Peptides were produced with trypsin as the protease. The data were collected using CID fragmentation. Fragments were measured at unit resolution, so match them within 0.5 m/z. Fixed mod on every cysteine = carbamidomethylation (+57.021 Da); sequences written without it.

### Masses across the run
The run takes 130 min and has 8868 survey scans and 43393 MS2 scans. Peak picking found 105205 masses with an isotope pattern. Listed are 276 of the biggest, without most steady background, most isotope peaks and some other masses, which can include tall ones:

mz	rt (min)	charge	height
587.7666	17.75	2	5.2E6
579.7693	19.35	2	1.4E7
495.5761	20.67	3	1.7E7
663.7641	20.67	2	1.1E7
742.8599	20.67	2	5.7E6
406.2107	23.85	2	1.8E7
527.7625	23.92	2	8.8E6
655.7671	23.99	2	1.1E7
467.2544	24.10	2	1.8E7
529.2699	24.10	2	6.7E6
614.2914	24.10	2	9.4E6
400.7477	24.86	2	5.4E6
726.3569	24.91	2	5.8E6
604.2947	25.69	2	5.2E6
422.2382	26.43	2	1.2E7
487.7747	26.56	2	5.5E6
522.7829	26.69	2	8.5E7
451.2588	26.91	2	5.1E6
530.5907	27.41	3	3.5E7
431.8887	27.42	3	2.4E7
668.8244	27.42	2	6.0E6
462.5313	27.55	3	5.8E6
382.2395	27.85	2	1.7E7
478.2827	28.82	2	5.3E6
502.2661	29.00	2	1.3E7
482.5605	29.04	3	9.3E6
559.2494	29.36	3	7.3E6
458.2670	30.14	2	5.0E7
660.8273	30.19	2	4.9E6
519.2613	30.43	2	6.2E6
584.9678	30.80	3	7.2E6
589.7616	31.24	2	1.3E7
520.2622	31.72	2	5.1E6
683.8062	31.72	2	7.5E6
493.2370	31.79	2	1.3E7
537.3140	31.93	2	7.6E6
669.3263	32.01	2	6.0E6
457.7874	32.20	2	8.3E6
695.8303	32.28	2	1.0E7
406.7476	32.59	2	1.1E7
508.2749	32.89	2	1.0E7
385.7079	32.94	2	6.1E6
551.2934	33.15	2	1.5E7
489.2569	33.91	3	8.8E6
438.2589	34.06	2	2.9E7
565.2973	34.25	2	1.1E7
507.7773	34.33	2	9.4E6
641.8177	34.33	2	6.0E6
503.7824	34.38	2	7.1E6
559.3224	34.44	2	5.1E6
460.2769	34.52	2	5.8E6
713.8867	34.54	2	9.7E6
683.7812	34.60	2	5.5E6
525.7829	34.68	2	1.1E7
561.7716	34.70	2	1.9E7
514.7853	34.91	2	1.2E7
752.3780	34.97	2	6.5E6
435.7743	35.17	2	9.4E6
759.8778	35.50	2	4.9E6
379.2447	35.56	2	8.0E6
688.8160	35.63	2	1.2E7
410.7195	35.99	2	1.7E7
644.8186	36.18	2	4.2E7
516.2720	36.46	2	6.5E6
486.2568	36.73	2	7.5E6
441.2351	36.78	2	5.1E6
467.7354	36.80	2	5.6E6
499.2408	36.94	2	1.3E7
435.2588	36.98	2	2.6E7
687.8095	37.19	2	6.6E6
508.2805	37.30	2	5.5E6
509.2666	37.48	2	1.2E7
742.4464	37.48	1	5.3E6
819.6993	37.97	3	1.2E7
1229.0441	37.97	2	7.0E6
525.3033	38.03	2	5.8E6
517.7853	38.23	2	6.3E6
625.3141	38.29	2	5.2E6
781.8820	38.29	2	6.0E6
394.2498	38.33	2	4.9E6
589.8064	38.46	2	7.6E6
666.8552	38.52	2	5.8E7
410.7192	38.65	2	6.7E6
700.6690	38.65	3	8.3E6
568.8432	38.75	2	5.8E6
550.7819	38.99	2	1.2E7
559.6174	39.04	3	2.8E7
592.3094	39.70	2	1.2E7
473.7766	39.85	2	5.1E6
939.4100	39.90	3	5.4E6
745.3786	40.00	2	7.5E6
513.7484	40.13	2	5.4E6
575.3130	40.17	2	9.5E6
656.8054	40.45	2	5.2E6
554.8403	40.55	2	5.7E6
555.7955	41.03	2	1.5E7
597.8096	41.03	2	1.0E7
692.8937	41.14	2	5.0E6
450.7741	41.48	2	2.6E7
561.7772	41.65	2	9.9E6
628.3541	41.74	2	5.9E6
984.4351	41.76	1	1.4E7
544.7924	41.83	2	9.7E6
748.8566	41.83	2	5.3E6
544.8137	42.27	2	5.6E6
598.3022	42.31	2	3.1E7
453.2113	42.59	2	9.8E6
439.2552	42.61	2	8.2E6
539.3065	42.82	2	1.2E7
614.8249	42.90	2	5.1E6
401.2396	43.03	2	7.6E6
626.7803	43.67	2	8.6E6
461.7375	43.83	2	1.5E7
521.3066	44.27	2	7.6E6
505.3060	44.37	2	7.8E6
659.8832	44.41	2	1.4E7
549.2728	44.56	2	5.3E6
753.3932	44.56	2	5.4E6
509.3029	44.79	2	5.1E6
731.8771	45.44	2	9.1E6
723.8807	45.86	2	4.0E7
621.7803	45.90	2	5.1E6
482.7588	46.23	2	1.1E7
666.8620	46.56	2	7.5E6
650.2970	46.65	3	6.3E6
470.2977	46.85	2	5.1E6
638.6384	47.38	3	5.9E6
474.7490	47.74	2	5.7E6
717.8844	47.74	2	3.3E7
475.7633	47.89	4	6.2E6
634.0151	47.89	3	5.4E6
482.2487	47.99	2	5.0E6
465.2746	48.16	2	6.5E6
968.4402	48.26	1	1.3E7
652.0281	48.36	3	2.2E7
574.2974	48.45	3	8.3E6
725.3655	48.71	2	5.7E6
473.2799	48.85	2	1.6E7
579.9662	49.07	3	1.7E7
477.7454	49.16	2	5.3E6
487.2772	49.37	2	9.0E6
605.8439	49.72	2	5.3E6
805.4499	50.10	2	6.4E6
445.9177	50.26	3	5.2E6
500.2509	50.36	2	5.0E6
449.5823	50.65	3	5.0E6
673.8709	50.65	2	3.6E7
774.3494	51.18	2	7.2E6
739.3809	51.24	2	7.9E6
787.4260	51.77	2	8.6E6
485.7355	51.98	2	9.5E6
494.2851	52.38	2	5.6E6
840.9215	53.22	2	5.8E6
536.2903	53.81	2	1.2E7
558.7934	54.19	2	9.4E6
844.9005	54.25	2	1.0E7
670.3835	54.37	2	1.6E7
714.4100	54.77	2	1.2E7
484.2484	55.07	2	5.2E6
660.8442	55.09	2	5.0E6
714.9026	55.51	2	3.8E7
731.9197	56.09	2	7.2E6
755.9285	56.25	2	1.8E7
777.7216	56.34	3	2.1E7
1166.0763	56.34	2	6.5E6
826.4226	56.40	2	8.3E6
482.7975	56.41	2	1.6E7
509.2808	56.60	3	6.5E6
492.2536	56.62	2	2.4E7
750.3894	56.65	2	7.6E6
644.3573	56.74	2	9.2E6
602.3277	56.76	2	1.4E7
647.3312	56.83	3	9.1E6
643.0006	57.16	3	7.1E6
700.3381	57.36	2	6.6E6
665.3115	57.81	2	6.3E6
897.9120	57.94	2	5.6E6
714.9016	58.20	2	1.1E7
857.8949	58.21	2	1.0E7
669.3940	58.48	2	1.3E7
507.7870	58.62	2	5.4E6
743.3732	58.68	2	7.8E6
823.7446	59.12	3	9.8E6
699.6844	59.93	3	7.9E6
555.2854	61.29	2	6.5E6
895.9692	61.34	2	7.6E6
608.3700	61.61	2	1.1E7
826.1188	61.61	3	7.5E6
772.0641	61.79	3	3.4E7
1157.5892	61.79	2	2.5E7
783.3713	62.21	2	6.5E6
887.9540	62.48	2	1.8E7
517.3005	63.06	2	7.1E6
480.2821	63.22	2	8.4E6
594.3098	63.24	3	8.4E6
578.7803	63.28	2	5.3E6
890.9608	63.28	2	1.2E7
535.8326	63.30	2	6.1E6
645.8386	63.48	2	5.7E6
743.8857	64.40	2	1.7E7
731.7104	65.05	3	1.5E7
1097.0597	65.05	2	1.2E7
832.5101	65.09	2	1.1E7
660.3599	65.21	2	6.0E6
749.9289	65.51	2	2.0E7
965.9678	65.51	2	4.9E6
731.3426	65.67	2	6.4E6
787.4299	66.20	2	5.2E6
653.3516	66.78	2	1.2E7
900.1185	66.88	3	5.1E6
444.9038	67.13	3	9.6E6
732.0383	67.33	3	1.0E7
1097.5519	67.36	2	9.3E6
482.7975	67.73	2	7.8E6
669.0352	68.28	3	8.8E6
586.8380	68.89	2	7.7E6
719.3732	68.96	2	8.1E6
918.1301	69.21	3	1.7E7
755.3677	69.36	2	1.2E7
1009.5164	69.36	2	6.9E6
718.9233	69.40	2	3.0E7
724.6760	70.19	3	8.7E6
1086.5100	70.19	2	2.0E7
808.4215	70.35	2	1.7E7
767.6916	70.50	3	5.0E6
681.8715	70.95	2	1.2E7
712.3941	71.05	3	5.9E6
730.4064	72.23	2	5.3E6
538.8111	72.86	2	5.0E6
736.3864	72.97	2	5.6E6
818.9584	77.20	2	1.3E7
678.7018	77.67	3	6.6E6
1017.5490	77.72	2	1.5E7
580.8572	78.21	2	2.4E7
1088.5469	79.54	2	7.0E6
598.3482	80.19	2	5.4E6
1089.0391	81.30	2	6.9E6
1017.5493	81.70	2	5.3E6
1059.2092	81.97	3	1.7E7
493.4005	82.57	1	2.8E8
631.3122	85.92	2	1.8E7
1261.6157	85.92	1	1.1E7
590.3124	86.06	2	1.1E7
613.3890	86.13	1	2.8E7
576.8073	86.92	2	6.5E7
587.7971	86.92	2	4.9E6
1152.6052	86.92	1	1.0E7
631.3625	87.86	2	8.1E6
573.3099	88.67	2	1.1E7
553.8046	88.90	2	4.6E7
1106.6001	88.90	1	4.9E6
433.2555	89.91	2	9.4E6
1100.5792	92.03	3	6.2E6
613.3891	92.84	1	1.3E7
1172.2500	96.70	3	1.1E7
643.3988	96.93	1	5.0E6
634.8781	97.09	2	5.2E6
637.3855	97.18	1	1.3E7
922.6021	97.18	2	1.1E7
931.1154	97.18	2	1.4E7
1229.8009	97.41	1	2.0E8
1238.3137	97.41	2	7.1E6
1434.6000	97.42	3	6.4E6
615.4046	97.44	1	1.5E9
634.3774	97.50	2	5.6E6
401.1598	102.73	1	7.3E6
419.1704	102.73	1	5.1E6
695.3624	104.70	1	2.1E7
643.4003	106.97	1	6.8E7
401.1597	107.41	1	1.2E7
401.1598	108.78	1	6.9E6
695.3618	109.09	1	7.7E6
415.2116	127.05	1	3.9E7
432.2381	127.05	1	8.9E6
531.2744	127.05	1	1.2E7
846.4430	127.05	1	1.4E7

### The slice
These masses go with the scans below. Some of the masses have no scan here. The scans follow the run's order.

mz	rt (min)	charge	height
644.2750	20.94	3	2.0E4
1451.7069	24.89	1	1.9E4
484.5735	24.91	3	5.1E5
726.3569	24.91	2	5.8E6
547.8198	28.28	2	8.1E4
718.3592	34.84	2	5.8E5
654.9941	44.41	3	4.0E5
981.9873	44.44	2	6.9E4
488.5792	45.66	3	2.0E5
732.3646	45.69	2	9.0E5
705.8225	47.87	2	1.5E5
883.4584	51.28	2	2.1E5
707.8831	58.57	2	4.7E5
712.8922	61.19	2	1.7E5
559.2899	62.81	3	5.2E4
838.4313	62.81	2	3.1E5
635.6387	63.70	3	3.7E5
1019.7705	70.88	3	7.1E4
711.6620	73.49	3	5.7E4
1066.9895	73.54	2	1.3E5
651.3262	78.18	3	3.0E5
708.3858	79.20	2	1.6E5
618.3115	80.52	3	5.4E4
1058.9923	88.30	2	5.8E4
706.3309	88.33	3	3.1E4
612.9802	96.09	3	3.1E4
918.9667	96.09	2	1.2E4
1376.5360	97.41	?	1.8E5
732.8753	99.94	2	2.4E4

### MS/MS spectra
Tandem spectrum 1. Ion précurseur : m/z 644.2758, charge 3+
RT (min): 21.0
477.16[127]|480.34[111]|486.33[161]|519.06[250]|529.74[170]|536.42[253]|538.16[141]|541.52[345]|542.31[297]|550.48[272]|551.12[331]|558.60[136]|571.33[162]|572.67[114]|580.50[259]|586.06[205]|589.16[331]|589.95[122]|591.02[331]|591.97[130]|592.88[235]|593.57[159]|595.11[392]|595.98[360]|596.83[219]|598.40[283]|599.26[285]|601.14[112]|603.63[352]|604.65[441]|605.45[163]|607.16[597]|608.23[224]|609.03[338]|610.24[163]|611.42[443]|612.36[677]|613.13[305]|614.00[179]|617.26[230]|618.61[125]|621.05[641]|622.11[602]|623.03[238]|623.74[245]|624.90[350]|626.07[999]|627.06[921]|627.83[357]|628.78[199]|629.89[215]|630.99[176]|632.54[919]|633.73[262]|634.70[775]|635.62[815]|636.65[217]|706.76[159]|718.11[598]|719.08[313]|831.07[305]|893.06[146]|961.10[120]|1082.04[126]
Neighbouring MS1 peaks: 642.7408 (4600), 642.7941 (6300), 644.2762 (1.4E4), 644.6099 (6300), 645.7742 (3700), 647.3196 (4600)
Fragment ions: none made
Candidate sequences: no confident match

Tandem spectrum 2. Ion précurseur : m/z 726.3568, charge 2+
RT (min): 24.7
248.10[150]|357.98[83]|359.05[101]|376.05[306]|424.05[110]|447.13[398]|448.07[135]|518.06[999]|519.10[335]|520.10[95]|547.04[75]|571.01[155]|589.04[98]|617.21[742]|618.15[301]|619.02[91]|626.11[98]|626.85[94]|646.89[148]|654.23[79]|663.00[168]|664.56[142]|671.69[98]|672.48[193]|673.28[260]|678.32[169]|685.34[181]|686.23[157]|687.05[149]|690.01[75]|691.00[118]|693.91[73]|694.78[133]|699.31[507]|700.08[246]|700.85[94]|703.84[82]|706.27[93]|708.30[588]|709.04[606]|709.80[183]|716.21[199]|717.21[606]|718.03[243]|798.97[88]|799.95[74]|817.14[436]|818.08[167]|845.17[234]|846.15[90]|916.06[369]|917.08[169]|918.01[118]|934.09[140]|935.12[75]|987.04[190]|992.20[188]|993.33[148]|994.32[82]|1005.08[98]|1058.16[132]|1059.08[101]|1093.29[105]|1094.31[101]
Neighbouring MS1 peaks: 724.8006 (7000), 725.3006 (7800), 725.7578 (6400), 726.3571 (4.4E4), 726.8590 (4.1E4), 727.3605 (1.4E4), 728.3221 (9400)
Fragment ions: 248.10 [y2] | 357.98 [y3-H2O] | 359.05 [b4 or y3-NH3] | 376.05 [y3] | 447.13 [y4] | 448.07 [y4 13C] | 518.06 [y5] | 519.10 [y5 13C] | 547.04 [y10^2] | 589.04 [b6-H2O] | 617.21 [y6] | 618.15 [y6 13C] | 626.11 [y12^2] | 716.21 [y7] | 717.21 [precursor-H2O^2] | 817.14 [b8-H2O] | 818.08 [b8-H2O 13C] | 845.17 [y8] | 846.15 [y8 13C] | 934.09 [b9] | 935.12 [b9 13C] | 992.20 [y9] | 993.33 [y9 13C] | 1093.29 [y10]
Candidate sequences:
* EAGTTM(ox)EVVAAQTK - firm, 99%

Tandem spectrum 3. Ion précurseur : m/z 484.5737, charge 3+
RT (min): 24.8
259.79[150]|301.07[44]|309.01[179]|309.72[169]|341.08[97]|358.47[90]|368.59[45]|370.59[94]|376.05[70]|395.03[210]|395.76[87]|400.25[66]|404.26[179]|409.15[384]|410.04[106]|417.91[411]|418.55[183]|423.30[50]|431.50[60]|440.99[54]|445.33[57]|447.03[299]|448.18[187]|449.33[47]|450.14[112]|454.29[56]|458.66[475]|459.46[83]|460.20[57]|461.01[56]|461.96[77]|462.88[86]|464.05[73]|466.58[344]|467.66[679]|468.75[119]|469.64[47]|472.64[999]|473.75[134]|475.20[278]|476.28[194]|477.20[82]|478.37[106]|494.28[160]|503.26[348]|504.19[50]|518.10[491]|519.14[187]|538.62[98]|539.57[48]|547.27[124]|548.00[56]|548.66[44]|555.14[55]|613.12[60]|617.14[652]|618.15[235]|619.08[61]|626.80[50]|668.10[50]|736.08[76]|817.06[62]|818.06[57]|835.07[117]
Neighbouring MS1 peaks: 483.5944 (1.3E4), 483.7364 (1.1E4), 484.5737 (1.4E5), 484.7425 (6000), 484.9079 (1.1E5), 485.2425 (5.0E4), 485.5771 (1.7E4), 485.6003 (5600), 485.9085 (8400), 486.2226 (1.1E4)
The same neutral mass as scan 2, at another charge and at about the same time. The peaks in common include that scan's y3, y4, y5, y6 and y10^2.
Fragment ions: 309.01 [y6^2] | 358.47 [y7^2] | 368.59 [b7^2] | 376.05 [y3] | 409.15 [b8-H2O^2] | 417.91 [b8^2] | 423.30 [y8^2] | 447.03 [y4] | 458.66 [b9-H2O^2] | 460.20 [b5] | 467.66 [b9^2] | 494.28 [b10-H2O^2] | 503.26 [b10^2] | 518.10 [y5] | 519.14 [y5 13C] | 547.27 [y10^2] | 617.14 [y6] | 618.15 [y6 13C] | 736.08 [b7] | 835.07 [b8]
Candidate sequences:
* EAGTTM(ox)EVVAAQTK - firm, 99%

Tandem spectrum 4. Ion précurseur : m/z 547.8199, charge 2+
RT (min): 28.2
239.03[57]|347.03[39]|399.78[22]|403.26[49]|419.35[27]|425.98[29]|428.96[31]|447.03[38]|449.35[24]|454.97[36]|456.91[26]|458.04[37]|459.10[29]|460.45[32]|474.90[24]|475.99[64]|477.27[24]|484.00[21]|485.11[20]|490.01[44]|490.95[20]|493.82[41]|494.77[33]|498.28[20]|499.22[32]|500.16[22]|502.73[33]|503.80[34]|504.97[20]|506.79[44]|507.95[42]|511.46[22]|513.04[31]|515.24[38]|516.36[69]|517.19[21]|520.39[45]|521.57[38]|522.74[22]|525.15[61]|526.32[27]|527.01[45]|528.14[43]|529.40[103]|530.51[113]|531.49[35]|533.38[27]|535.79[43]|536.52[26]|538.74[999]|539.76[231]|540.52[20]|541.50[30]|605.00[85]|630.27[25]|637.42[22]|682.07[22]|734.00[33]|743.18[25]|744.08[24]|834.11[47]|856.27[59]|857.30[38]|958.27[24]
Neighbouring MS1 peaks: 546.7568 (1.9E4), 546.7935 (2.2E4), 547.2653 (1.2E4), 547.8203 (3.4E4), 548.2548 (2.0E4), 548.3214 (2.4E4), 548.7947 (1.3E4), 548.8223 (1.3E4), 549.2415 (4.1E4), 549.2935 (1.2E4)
Fragment ions: 239.03 [b2] | 538.74 [precursor-H2O^2] | 637.42 [b6]
Candidate sequences:
* HTISVVPVSR - good, 95%

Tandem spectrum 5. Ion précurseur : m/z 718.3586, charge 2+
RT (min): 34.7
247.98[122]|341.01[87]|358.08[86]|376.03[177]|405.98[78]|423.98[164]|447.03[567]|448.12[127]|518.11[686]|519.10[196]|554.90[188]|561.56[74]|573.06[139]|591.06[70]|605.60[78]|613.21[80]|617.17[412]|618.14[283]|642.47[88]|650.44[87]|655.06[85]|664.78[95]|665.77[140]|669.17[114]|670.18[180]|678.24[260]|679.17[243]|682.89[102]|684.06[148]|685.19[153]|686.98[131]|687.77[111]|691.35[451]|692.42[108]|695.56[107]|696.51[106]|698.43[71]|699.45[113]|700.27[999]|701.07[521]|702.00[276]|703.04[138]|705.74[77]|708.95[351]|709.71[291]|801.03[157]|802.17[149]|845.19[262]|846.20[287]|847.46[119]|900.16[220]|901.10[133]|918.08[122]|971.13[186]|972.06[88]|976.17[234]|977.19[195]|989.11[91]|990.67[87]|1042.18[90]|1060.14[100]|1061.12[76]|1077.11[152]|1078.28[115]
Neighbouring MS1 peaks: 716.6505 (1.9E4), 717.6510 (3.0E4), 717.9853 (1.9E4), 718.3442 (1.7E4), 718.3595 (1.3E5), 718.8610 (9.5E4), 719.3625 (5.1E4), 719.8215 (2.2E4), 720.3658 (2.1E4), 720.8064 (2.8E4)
Relative to scan 2, the neutral mass is about 16.00 Da lighter. Shared peaks include scan 2's y2, y3, y4, y5, y6 and y8.
Fragment ions: 247.98 [y2] | 341.01 [b4-H2O] | 376.03 [y3] | 447.03 [y4] | 448.12 [y4 13C] | 518.11 [y5] | 519.10 [y5 13C] | 573.06 [b6-H2O] | 591.06 [b6] | 617.17 [y6] | 698.43 [y7-H2O] | 708.95 [precursor-H2O^2] | 845.19 [y8] | 900.16 [b9-H2O] | 901.10 [b9-H2O 13C]
Candidate sequences:
* EAGTTMEVVAAQTK - firm, 99%

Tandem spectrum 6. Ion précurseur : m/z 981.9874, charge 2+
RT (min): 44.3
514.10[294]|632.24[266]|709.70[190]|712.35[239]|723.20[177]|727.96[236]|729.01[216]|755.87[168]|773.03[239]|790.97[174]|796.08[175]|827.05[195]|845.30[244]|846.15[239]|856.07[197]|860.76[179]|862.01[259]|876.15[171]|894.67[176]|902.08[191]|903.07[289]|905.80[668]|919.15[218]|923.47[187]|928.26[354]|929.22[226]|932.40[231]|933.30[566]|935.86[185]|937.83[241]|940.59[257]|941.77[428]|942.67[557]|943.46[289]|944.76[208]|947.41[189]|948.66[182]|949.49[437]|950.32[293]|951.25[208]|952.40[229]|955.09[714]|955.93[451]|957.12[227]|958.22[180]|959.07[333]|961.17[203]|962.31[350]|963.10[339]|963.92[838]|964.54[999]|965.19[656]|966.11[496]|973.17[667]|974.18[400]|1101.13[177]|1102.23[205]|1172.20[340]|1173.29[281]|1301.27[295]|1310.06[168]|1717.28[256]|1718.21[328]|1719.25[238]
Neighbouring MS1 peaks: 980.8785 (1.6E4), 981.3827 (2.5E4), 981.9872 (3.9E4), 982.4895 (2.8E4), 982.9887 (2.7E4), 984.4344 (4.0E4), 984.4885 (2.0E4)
Fragment ions: 514.10 [y5-NH3] | 632.24 [y6] | 773.03 [b7-H2O] | 790.97 [b7] | 862.01 [b8] | 876.15 [y8] | 973.17 [y9] | 974.18 [y9 13C] | 1101.13 [y10] | 1172.20 [y11] | 1173.29 [y11 13C] | 1301.27 [y12]
Candidate sequences:
* GTNFEIEAKPEDTVADVK - firm, 99%

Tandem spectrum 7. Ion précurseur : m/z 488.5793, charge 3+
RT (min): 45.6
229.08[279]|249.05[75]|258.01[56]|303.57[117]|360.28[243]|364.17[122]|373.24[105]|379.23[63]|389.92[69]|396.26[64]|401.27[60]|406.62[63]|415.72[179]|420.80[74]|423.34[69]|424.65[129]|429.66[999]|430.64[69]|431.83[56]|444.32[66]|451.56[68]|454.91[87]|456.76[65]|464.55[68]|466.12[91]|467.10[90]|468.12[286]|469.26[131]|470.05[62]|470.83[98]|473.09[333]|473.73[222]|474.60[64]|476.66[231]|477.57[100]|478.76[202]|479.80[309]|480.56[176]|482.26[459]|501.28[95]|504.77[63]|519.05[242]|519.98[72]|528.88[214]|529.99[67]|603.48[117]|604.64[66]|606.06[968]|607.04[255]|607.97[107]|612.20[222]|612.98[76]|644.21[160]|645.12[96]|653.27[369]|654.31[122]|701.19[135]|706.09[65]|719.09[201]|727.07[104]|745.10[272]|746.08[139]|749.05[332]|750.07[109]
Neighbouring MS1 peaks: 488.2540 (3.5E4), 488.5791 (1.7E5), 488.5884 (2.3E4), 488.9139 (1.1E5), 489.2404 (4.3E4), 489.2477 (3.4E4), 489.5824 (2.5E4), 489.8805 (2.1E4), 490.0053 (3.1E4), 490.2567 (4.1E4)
Fragment ions: 303.57 [y5^2] | 373.24 [b8^2] | 389.92 [y3] | 424.65 [y7^2] | 429.66 [b9^2] | 468.12 [y8^2] | 473.09 [b10^2] | 482.26 [precursor-H2O^3] | 519.05 [y4] | 519.98 [y4 13C] | 603.48 [y11^2] | 606.06 [y5] | 607.04 [y5 13C] | 653.27 [y12^2] | 719.09 [y6] | 745.10 [b8] | 746.08 [b8 13C]
Candidate sequences:
* SAVSALSEISENEK - firm, 99%

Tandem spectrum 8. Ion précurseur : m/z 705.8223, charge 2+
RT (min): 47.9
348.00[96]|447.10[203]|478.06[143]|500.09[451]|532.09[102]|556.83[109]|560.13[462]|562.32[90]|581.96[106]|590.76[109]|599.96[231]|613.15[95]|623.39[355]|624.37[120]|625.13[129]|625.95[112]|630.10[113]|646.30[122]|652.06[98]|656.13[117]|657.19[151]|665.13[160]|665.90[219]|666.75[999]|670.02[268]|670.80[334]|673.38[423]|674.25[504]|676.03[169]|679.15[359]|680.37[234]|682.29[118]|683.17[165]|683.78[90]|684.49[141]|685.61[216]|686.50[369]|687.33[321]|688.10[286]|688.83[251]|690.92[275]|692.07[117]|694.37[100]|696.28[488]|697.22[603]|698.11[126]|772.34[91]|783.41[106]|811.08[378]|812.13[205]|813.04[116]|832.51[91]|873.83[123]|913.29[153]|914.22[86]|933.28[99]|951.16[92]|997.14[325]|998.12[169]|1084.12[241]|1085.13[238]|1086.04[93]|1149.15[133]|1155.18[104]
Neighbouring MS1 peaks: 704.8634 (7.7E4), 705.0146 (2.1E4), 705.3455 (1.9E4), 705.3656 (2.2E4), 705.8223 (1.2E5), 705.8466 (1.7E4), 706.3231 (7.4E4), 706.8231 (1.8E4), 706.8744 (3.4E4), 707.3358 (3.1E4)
Fragment ions: 478.06 [y4] | 581.96 [b6-H2O] | 599.96 [b6] | 625.13 [y5] | 657.19 [y11^2] | 811.08 [y6] | 812.13 [y6 13C] | 933.28 [b8] | 997.14 [y7] | 998.12 [y7 13C] | 1084.12 [y8] | 1155.18 [y9]
Candidate sequences:
* PSAASWWM(ox)TTEK - fair, 80%

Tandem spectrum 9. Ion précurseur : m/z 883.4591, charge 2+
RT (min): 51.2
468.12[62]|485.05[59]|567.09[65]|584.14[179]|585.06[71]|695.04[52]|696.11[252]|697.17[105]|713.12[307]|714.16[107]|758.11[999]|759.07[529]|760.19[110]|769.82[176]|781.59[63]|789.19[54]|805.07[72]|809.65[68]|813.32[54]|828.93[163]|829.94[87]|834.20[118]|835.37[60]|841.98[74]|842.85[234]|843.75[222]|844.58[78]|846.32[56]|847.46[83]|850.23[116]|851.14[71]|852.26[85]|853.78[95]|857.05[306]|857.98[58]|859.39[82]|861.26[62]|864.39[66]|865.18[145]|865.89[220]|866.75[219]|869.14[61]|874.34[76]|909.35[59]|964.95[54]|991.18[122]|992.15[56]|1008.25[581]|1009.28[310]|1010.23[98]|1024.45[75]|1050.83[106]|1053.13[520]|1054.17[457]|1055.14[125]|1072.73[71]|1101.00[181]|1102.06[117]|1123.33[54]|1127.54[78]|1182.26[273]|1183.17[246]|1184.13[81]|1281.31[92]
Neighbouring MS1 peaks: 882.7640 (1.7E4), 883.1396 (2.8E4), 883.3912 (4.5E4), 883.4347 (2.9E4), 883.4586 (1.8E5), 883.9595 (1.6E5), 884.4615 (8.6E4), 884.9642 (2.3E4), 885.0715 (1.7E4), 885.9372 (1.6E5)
Fragment ions: 485.05 [b5] | 567.09 [b6-NH3] | 584.14 [b6] | 585.06 [b6 13C] | 695.04 [b7-H2O] | 696.11 [b7-NH3] | 697.17 [b7-NH3 13C] | 713.12 [b7] | 714.16 [b7 13C] | 758.11 [y6] | 759.07 [y6 13C] | 769.82 [y14^2] | 857.05 [y7] | 857.98 [y7 13C] | 874.34 [precursor-H2O^2] | 909.35 [b9] | 991.18 [b10-NH3] | 992.15 [b10-NH3 13C] | 1008.25 [b10] | 1009.28 [b10 13C] | 1053.13 [y9] | 1182.26 [y10] | 1183.17 [y10 13C] | 1281.31 [y11]
Candidate sequences:
* NISGLVEPVVPENENR - good, 90%

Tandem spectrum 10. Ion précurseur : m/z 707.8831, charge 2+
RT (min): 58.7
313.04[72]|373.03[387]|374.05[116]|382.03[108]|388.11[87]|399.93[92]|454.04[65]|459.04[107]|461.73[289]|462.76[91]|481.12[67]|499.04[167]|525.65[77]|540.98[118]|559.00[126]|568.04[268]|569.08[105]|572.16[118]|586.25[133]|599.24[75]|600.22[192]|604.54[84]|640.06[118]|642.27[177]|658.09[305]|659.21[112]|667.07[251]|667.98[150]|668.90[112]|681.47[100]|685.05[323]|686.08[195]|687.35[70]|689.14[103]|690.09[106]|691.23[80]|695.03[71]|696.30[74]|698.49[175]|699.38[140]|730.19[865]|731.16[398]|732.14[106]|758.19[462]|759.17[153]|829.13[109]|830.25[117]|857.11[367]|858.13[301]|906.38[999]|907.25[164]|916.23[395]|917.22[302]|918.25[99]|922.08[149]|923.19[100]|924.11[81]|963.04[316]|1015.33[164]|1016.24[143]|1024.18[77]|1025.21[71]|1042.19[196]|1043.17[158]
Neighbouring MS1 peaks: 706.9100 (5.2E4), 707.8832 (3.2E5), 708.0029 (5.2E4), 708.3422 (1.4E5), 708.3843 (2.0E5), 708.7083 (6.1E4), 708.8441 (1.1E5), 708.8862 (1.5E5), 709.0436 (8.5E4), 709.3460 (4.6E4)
Fragment ions: 373.03 [y3] | 374.05 [y3 13C] | 382.03 [b5-H2O] | 399.93 [b5] | 481.12 [b6-H2O] | 499.04 [b6] | 568.04 [b7-H2O] | 569.08 [b7-H2O 13C] | 586.25 [b7] | 658.09 [y13^2] | 667.07 [b8-H2O] | 685.05 [b8] | 730.19 [y6] | 731.16 [y6 13C] | 829.13 [y7] | 916.23 [y8] | 1015.33 [y9] | 1024.18 [b11-H2O] | 1042.19 [b11] | 1043.17 [b11 13C]
Candidate sequences:
* VGGGEVSVPFLPEK - good, 90%

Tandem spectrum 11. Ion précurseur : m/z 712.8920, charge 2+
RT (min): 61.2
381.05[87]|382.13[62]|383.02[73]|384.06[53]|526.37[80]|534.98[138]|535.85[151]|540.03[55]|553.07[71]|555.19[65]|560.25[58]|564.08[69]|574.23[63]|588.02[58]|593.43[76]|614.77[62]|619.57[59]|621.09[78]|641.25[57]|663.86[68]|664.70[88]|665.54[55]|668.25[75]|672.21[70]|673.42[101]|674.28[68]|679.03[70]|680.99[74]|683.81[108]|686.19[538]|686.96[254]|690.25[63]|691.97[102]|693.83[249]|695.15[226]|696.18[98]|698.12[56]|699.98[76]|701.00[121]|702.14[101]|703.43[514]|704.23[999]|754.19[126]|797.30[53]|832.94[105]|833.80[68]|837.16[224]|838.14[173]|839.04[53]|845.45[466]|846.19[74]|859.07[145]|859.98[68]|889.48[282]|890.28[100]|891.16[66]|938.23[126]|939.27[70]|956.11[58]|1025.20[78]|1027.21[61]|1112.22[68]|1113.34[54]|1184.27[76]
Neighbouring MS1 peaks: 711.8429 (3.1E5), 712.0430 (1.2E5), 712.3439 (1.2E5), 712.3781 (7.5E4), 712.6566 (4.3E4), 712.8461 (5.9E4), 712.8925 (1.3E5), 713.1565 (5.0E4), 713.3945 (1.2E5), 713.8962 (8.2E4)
Fragment ions: 381.05 [y3] | 383.02 [b4-NH3] | 588.02 [b6] | 641.25 [y5] | 703.43 [precursor-H2O^2] | 837.16 [y7] | 938.23 [y8] | 939.27 [y8 13C] | 1025.20 [y9]
Candidate sequences:
* QLASSTPVFIFSK - good, 95%

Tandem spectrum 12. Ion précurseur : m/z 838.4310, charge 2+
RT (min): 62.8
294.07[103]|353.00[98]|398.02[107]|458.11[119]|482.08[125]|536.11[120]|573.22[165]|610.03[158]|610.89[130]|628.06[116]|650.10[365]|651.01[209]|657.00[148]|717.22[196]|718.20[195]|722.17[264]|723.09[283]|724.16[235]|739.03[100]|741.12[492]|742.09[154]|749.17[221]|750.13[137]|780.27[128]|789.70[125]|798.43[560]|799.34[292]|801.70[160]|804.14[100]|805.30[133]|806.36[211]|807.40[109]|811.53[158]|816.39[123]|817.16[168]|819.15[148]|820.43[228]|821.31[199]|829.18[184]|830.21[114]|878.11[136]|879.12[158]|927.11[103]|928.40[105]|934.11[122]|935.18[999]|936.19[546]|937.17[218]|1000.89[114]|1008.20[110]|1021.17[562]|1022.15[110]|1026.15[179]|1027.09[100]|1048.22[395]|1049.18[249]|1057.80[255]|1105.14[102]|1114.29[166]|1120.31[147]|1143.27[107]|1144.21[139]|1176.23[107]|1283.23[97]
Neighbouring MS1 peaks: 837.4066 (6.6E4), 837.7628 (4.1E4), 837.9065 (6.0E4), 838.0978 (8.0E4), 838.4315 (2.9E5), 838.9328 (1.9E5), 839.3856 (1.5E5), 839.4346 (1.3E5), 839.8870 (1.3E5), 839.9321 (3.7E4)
Fragment ions: 294.07 [y2] | 353.00 [b3-H2O] | 482.08 [b4-H2O] | 536.11 [y4] | 610.03 [b5-H2O] | 628.06 [b5] | 650.10 [y5] | 717.22 [y12^2] | 723.09 [b6-H2O] | 741.12 [b6] | 742.09 [b6 13C] | 749.17 [y6] | 750.13 [y6 13C] | 798.43 [b7] | 799.34 [b7 13C] | 829.18 [precursor-H2O^2] | 878.11 [y7] | 927.11 [b8] | 935.18 [y8] | 936.19 [y8 13C] | 1008.20 [b9-H2O] | 1026.15 [b9] | 1027.09 [b9 13C] | 1048.22 [y9] | 1049.18 [y9 13C] | 1176.23 [y10]
Candidate sequences:
* EIQEQIGEVNEIFK - firm, 99%

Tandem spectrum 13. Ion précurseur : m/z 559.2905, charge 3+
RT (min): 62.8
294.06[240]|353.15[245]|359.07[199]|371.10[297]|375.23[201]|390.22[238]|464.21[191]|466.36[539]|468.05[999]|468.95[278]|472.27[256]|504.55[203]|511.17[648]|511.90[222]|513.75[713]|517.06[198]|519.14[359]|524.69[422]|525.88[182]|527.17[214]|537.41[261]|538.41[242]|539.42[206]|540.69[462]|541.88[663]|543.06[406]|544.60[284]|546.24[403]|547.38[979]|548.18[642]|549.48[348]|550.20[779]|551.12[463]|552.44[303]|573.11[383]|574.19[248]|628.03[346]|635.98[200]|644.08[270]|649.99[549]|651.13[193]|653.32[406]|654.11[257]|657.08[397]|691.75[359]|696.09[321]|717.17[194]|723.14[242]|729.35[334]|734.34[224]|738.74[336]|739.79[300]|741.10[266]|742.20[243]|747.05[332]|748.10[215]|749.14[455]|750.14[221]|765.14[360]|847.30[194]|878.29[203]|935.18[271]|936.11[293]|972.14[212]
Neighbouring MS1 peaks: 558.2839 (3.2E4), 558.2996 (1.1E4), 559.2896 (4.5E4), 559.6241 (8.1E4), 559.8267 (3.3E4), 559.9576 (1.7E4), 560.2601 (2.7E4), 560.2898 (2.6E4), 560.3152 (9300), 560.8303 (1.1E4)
Same neutral mass as scan 12, in a different charge state and at about the same time. Shared peaks include that scan's b5, b6, y2, y5, y6, y7, y8 and y12^2.
Fragment ions: 294.06 [y2] | 371.10 [b3 or b6^2] | 375.23 [y6^2] | 464.21 [b8^2] | 468.05 [y8^2] | 504.55 [b9-H2O^2] | 513.75 [b9^2] | 524.69 [y9^2] | 628.03 [b5] | 649.99 [y5] | 651.13 [y5 13C] | 653.32 [y11^2] | 691.75 [b12^2] | 717.17 [y12^2] | 723.14 [b6-H2O] | 741.10 [b6] | 749.14 [y6] | 750.14 [y6 13C] | 765.14 [b13^2] | 878.29 [y7] | 935.18 [y8]
Candidate sequences:
* EIQEQIGEVNEIFK - firm, 99%

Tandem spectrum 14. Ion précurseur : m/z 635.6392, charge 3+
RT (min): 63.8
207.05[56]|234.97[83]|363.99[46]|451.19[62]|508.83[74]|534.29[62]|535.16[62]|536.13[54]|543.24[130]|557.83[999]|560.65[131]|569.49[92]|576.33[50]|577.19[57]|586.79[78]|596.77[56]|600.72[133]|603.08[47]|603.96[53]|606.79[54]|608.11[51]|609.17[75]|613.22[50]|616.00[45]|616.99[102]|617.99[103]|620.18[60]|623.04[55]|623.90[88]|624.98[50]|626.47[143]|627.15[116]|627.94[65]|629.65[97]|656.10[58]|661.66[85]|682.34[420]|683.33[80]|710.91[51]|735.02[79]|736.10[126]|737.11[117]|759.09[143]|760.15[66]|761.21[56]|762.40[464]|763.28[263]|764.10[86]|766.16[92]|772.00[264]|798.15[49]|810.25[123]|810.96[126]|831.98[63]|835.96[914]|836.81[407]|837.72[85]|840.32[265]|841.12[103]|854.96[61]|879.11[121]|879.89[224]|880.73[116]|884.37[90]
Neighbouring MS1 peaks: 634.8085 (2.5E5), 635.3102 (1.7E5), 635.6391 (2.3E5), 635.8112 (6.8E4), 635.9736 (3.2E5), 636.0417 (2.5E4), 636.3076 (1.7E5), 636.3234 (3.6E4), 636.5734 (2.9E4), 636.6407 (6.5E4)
Fragment ions: 207.05 [a2] | 234.97 [b2] | 451.19 [y9^2] | 543.24 [y11^2] | 557.83 [y15^3] | 600.72 [y12^2] | 629.65 [precursor-H2O^3] | 682.34 [y13^2] | 762.40 [y14^2] | 835.96 [y15^2] | 879.89 [b16^2 or y16^2]
Candidate sequences:
* FSFCYDALHGVAGVYAK - firm, 99%

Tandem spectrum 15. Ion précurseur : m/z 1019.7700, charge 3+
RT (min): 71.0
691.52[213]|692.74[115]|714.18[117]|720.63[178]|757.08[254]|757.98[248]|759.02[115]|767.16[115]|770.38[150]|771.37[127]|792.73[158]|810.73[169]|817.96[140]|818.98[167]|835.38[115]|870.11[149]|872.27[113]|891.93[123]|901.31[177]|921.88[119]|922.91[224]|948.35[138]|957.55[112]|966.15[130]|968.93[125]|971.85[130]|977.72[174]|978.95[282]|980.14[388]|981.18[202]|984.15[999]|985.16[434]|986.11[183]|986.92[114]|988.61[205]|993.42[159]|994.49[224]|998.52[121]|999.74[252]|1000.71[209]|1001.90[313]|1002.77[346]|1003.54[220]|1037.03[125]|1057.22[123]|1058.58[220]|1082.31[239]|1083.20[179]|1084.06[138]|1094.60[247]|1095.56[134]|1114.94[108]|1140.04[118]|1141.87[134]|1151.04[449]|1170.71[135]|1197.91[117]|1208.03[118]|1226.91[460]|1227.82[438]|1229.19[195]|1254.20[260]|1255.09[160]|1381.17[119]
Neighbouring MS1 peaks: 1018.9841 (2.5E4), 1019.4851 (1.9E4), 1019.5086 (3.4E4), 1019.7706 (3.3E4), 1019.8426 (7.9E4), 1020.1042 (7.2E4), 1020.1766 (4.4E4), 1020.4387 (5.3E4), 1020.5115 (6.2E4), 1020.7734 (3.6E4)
Fragment ions: 691.52 [y13^2] | 770.38 [y15^2] | 901.31 [b7] | 922.91 [b16^2] | 980.14 [b17^2] | 1037.03 [b18^2] | 1094.60 [b19^2] | 1151.04 [b20^2]
Candidate sequences:
* VDWDKWADEDEETGPADLDLGGM(ox)DFSK - good, 90%

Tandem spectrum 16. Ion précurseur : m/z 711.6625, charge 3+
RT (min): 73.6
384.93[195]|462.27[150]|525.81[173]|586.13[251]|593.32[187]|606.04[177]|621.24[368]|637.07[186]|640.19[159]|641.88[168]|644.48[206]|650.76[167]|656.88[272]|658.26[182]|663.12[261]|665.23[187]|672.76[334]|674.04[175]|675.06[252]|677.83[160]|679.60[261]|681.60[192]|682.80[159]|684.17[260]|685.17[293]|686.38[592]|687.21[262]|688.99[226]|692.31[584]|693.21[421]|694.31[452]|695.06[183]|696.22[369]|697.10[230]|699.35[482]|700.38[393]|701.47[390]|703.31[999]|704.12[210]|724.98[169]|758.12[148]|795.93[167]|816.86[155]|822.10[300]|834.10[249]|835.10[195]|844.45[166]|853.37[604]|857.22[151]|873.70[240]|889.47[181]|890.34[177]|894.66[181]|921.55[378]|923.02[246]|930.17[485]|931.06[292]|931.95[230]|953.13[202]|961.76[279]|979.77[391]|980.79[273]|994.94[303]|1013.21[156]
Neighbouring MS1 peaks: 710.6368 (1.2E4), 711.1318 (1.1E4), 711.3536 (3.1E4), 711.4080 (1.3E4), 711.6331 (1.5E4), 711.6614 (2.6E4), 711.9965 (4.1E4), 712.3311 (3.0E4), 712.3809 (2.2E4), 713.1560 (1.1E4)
Fragment ions: 621.24 [y5] | 703.31 [b6-H2O] | 704.12 [b6-H2O 13C] | 853.37 [y14^2] | 921.55 [b8 or b16-H2O^2] | 930.17 [b16^2] | 979.77 [b17^2]
Candidate sequences:
* LEGEEYLSTVDEFM(ox)EAVR - good, 90%

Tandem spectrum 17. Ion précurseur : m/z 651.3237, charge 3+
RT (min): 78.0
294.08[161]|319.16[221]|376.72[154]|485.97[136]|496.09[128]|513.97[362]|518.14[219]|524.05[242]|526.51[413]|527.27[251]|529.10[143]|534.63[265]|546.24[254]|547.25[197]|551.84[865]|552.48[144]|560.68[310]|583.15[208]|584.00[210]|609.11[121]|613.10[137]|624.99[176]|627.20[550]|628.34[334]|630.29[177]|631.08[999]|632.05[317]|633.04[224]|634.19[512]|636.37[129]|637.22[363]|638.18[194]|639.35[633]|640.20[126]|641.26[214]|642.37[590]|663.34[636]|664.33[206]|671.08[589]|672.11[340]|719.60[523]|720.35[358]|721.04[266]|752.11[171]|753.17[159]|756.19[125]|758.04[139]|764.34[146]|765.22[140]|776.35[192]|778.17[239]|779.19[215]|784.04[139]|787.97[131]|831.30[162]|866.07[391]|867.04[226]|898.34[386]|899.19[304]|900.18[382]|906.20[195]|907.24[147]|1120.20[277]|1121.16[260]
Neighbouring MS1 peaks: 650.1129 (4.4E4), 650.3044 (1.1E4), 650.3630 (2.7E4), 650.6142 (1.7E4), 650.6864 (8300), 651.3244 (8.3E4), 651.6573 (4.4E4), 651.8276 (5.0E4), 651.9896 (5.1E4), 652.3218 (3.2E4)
Fragment ions: 294.08 [y2] | 319.16 [y5^2] | 376.72 [y6^2] | 496.09 [b5-H2O] | 513.97 [b5] | 526.51 [y9^2] | 534.63 [b10-H2O^2] | 583.15 [y10^2] | 609.11 [b6-H2O] | 627.20 [b6] | 637.22 [y5] | 638.18 [y5 13C] | 663.34 [y11^2] | 719.60 [y12^2] | 752.11 [y6] | 776.35 [y13^2] | 866.07 [y7] | 867.04 [y7 13C] | 898.34 [y15^2] | 900.18 [b8]
Candidate sequences:
* GVDEILCISVNDPFVM(ox)K - firm, 99%

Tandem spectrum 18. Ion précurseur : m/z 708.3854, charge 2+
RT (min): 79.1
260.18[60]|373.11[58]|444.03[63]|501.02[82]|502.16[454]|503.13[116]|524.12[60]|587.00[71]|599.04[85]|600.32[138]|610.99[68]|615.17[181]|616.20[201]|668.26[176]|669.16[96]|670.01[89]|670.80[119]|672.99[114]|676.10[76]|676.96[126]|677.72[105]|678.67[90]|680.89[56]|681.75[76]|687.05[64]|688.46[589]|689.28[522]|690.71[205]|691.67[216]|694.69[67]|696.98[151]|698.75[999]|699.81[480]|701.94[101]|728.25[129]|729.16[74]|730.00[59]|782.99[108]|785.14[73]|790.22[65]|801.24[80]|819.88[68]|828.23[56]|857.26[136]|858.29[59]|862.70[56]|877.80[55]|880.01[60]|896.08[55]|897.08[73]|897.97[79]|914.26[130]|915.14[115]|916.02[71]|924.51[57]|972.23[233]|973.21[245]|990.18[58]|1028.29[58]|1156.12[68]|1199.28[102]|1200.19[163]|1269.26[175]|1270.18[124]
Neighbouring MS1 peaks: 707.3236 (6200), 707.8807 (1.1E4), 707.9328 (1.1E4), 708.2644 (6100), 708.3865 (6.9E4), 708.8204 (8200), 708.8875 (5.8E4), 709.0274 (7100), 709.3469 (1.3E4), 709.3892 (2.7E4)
Fragment ions: 260.18 [y2] | 373.11 [y3] | 444.03 [b4] | 502.16 [y4] | 503.13 [y4 13C] | 600.32 [y10^2] | 615.17 [y5] | 728.25 [y6] | 729.16 [y6 13C] | 782.99 [b7-H2O] | 801.24 [b7] | 857.26 [y7] | 858.29 [y7 13C] | 896.08 [b8-H2O] | 897.08 [b8-NH3] | 914.26 [b8] | 972.23 [y8] | 1199.28 [y10] | 1269.26 [b11] | 1270.18 [b11 13C]
Candidate sequences:
* SENLDEILEIIK - firm, 99%

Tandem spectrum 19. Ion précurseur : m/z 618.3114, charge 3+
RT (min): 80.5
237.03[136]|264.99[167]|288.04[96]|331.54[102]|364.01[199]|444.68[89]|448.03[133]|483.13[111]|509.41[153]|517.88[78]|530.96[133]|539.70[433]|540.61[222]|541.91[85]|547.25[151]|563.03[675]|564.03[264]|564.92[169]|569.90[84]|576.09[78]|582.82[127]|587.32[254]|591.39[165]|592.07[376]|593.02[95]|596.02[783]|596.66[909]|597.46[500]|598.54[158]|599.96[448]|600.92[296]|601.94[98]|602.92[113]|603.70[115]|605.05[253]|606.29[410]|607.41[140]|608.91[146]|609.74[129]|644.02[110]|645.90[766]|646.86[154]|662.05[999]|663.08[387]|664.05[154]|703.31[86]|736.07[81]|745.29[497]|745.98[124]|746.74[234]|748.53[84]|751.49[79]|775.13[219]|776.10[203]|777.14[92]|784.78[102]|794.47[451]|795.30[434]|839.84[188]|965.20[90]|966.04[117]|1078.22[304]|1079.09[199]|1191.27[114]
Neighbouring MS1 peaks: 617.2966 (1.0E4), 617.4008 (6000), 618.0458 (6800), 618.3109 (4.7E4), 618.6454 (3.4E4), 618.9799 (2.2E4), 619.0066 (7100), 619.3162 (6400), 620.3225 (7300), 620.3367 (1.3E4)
Fragment ions: 264.99 [b2] | 288.04 [y2] | 331.54 [y5^2] | 364.01 [b3] | 444.68 [y7^2] | 448.03 [y3] | 483.13 [b8^2] | 539.70 [b9^2] | 563.03 [y4] | 564.03 [y4 13C] | 596.66 [b10^2] | 645.90 [b11^2] | 662.05 [y5] | 663.08 [y5 13C] | 703.31 [b12^2] | 745.29 [y12^2] | 775.13 [y6] | 794.47 [y13^2] | 839.84 [b14^2] | 965.20 [b8] | 1078.22 [b9] | 1079.09 [b9 13C] | 1191.27 [b10]
Candidate sequences:
* TYVPEM(ox)VELLVDCLR - firm, 99%

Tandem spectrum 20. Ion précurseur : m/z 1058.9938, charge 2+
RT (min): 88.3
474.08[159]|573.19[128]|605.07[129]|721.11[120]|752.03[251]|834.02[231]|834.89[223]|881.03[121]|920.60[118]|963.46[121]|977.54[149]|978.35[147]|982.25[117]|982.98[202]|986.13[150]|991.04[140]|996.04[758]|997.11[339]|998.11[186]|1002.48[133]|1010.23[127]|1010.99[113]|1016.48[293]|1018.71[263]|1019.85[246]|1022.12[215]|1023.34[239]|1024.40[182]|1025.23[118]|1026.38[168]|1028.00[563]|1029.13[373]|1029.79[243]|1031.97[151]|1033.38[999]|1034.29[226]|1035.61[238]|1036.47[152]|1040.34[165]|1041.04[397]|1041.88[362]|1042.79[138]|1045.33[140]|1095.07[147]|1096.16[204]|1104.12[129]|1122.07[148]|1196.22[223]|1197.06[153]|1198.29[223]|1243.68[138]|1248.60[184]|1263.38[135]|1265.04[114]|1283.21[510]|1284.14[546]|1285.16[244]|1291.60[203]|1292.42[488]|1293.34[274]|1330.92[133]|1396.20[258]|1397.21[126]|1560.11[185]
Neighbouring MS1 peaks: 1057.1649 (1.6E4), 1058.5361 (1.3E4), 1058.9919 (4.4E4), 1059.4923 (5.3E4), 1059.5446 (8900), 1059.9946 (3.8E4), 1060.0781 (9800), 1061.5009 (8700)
Fragment ions: 474.08 [y4] | 605.07 [y5] | 721.11 [b6] | 752.03 [y6] | 834.02 [b7] | 881.03 [y7] | 996.04 [y8] | 997.11 [y8 13C] | 1022.12 [b9] | 1095.07 [y9] | 1196.22 [y10] | 1197.06 [y10 13C] | 1283.21 [y11] | 1396.20 [y12] | 1397.21 [y12 13C]
Candidate sequences:
* LEGEEYLSTVDEFMEAVR - firm, 99%

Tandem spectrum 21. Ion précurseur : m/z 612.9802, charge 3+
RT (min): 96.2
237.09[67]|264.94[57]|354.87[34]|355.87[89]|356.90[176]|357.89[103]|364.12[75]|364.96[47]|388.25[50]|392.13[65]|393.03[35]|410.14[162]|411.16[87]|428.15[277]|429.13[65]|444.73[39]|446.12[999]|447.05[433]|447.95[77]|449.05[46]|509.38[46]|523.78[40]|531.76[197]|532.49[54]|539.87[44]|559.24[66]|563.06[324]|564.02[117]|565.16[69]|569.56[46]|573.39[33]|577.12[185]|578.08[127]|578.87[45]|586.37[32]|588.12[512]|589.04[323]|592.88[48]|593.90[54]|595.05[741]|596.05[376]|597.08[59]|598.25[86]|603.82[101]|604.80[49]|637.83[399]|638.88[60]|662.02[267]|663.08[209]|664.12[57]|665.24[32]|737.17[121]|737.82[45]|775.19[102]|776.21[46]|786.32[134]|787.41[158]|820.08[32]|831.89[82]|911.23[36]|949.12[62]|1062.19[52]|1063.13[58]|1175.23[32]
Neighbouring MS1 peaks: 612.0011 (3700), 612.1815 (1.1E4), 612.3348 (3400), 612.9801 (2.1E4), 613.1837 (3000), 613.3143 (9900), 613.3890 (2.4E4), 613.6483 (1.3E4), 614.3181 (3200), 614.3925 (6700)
Against scan 19, this peptide measures about 15.99 Da lighter. Shared peaks include that scan's b2, b3, y4, y5 and y7^2. Shifted by that mass, divided by the ion's charge: that scan's b8 to 949.12, b9^2 to 531.76, b11^2 to 637.83, b14^2 to 831.89, y12^2 to 737.17.
Fragment ions: 237.09 [a2] | 264.94 [b2] | 364.12 [b3] | 444.73 [y7^2] | 509.38 [y8^2] | 531.76 [b9^2] | 563.06 [y4] | 564.02 [y4 13C] | 588.12 [b10^2] | 637.83 [b11^2] | 662.02 [y5] | 737.17 [y12^2] | 775.19 [y6 or b13^2] | 831.89 [b14^2] | 949.12 [b8]
Candidate sequences:
* TYVPEMVELLVDCLR - good, 90%

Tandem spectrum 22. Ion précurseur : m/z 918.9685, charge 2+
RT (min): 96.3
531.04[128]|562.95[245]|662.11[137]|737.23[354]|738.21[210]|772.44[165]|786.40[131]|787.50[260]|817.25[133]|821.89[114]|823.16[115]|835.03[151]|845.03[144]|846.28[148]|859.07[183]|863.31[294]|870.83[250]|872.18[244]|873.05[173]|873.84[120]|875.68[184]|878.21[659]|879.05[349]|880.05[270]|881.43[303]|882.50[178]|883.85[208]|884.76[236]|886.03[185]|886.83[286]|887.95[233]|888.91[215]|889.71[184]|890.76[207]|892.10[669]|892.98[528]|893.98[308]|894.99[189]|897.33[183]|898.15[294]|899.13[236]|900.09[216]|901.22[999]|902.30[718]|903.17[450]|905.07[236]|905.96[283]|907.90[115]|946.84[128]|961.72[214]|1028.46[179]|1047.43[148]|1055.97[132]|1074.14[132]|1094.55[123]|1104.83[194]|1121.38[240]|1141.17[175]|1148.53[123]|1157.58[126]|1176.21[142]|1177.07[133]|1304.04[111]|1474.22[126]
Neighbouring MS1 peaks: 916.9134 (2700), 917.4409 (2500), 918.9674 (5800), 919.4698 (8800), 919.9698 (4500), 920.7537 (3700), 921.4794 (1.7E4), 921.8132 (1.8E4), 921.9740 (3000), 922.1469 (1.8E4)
Fragment ions: 737.23 [y12^2] | 1157.58 [b10-H2O]
Candidate sequences:
* TYVPEMVELLVDCLR - good, 85%

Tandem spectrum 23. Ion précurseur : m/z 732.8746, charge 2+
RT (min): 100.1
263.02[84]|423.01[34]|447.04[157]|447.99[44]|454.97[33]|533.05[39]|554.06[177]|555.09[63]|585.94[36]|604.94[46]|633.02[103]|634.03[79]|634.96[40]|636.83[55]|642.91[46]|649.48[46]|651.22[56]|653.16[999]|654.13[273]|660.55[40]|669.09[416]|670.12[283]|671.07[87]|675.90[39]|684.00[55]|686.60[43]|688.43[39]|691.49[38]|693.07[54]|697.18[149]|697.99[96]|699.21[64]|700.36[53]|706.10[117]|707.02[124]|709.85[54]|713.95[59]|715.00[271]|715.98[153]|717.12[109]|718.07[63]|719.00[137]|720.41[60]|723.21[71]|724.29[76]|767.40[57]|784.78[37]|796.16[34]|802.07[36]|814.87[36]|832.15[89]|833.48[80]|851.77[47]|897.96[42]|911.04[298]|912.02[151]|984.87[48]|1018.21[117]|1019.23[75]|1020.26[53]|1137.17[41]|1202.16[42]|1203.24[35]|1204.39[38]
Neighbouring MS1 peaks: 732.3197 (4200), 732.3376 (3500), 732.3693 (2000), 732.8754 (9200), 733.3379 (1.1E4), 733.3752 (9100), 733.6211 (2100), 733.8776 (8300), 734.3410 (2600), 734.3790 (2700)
Fragment ions: 263.02 [y2] | 423.01 [b4-H2O] | 447.04 [y4] | 447.99 [y4 13C] | 554.06 [b5] | 555.09 [b5 13C] | 633.02 [y5] | 651.22 [b6-H2O] | 669.09 [b6] | 796.16 [y6] | 832.15 [b7] | 911.04 [y7] | 912.02 [y7 13C] | 1018.21 [b8] | 1019.23 [b8 13C]
Candidate sequences:
* EVVLLDYWPSPF - good, 95%

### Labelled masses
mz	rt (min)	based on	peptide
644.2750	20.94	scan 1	unknown
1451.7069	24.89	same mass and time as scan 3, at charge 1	EAGTTM(ox)EVVAAQTK
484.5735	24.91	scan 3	EAGTTM(ox)EVVAAQTK
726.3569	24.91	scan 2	EAGTTM(ox)EVVAAQTK
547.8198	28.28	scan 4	HTISVVPVSR
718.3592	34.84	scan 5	EAGTTMEVVAAQTK
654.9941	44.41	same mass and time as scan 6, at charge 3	GTNFEIEAKPEDTVADVK
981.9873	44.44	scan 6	GTNFEIEAKPEDTVADVK
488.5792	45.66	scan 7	SAVSALSEISENEK
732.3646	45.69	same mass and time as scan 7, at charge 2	SAVSALSEISENEK
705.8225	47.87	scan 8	PSAASWWM(ox)TTEK (uncertain)
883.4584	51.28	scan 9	NISGLVEPVVPENENR
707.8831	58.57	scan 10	VGGGEVSVPFLPEK
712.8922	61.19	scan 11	QLASSTPVFIFSK
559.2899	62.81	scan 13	EIQEQIGEVNEIFK
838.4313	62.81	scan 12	EIQEQIGEVNEIFK
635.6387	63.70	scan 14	FSFCYDALHGVAGVYAK
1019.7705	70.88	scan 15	VDWDKWADEDEETGPADLDLGGM(ox)DFSK
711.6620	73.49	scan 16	LEGEEYLSTVDEFM(ox)EAVR
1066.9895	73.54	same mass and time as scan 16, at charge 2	LEGEEYLSTVDEFM(ox)EAVR
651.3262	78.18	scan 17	GVDEILCISVNDPFVM(ox)K
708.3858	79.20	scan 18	SENLDEILEIIK
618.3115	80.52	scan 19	TYVPEM(ox)VELLVDCLR
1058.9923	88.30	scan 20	LEGEEYLSTVDEFMEAVR
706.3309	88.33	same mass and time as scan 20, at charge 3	LEGEEYLSTVDEFMEAVR
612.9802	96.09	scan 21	TYVPEMVELLVDCLR
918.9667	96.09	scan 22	TYVPEMVELLVDCLR
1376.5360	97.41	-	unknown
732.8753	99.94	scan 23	EVVLLDYWPSPF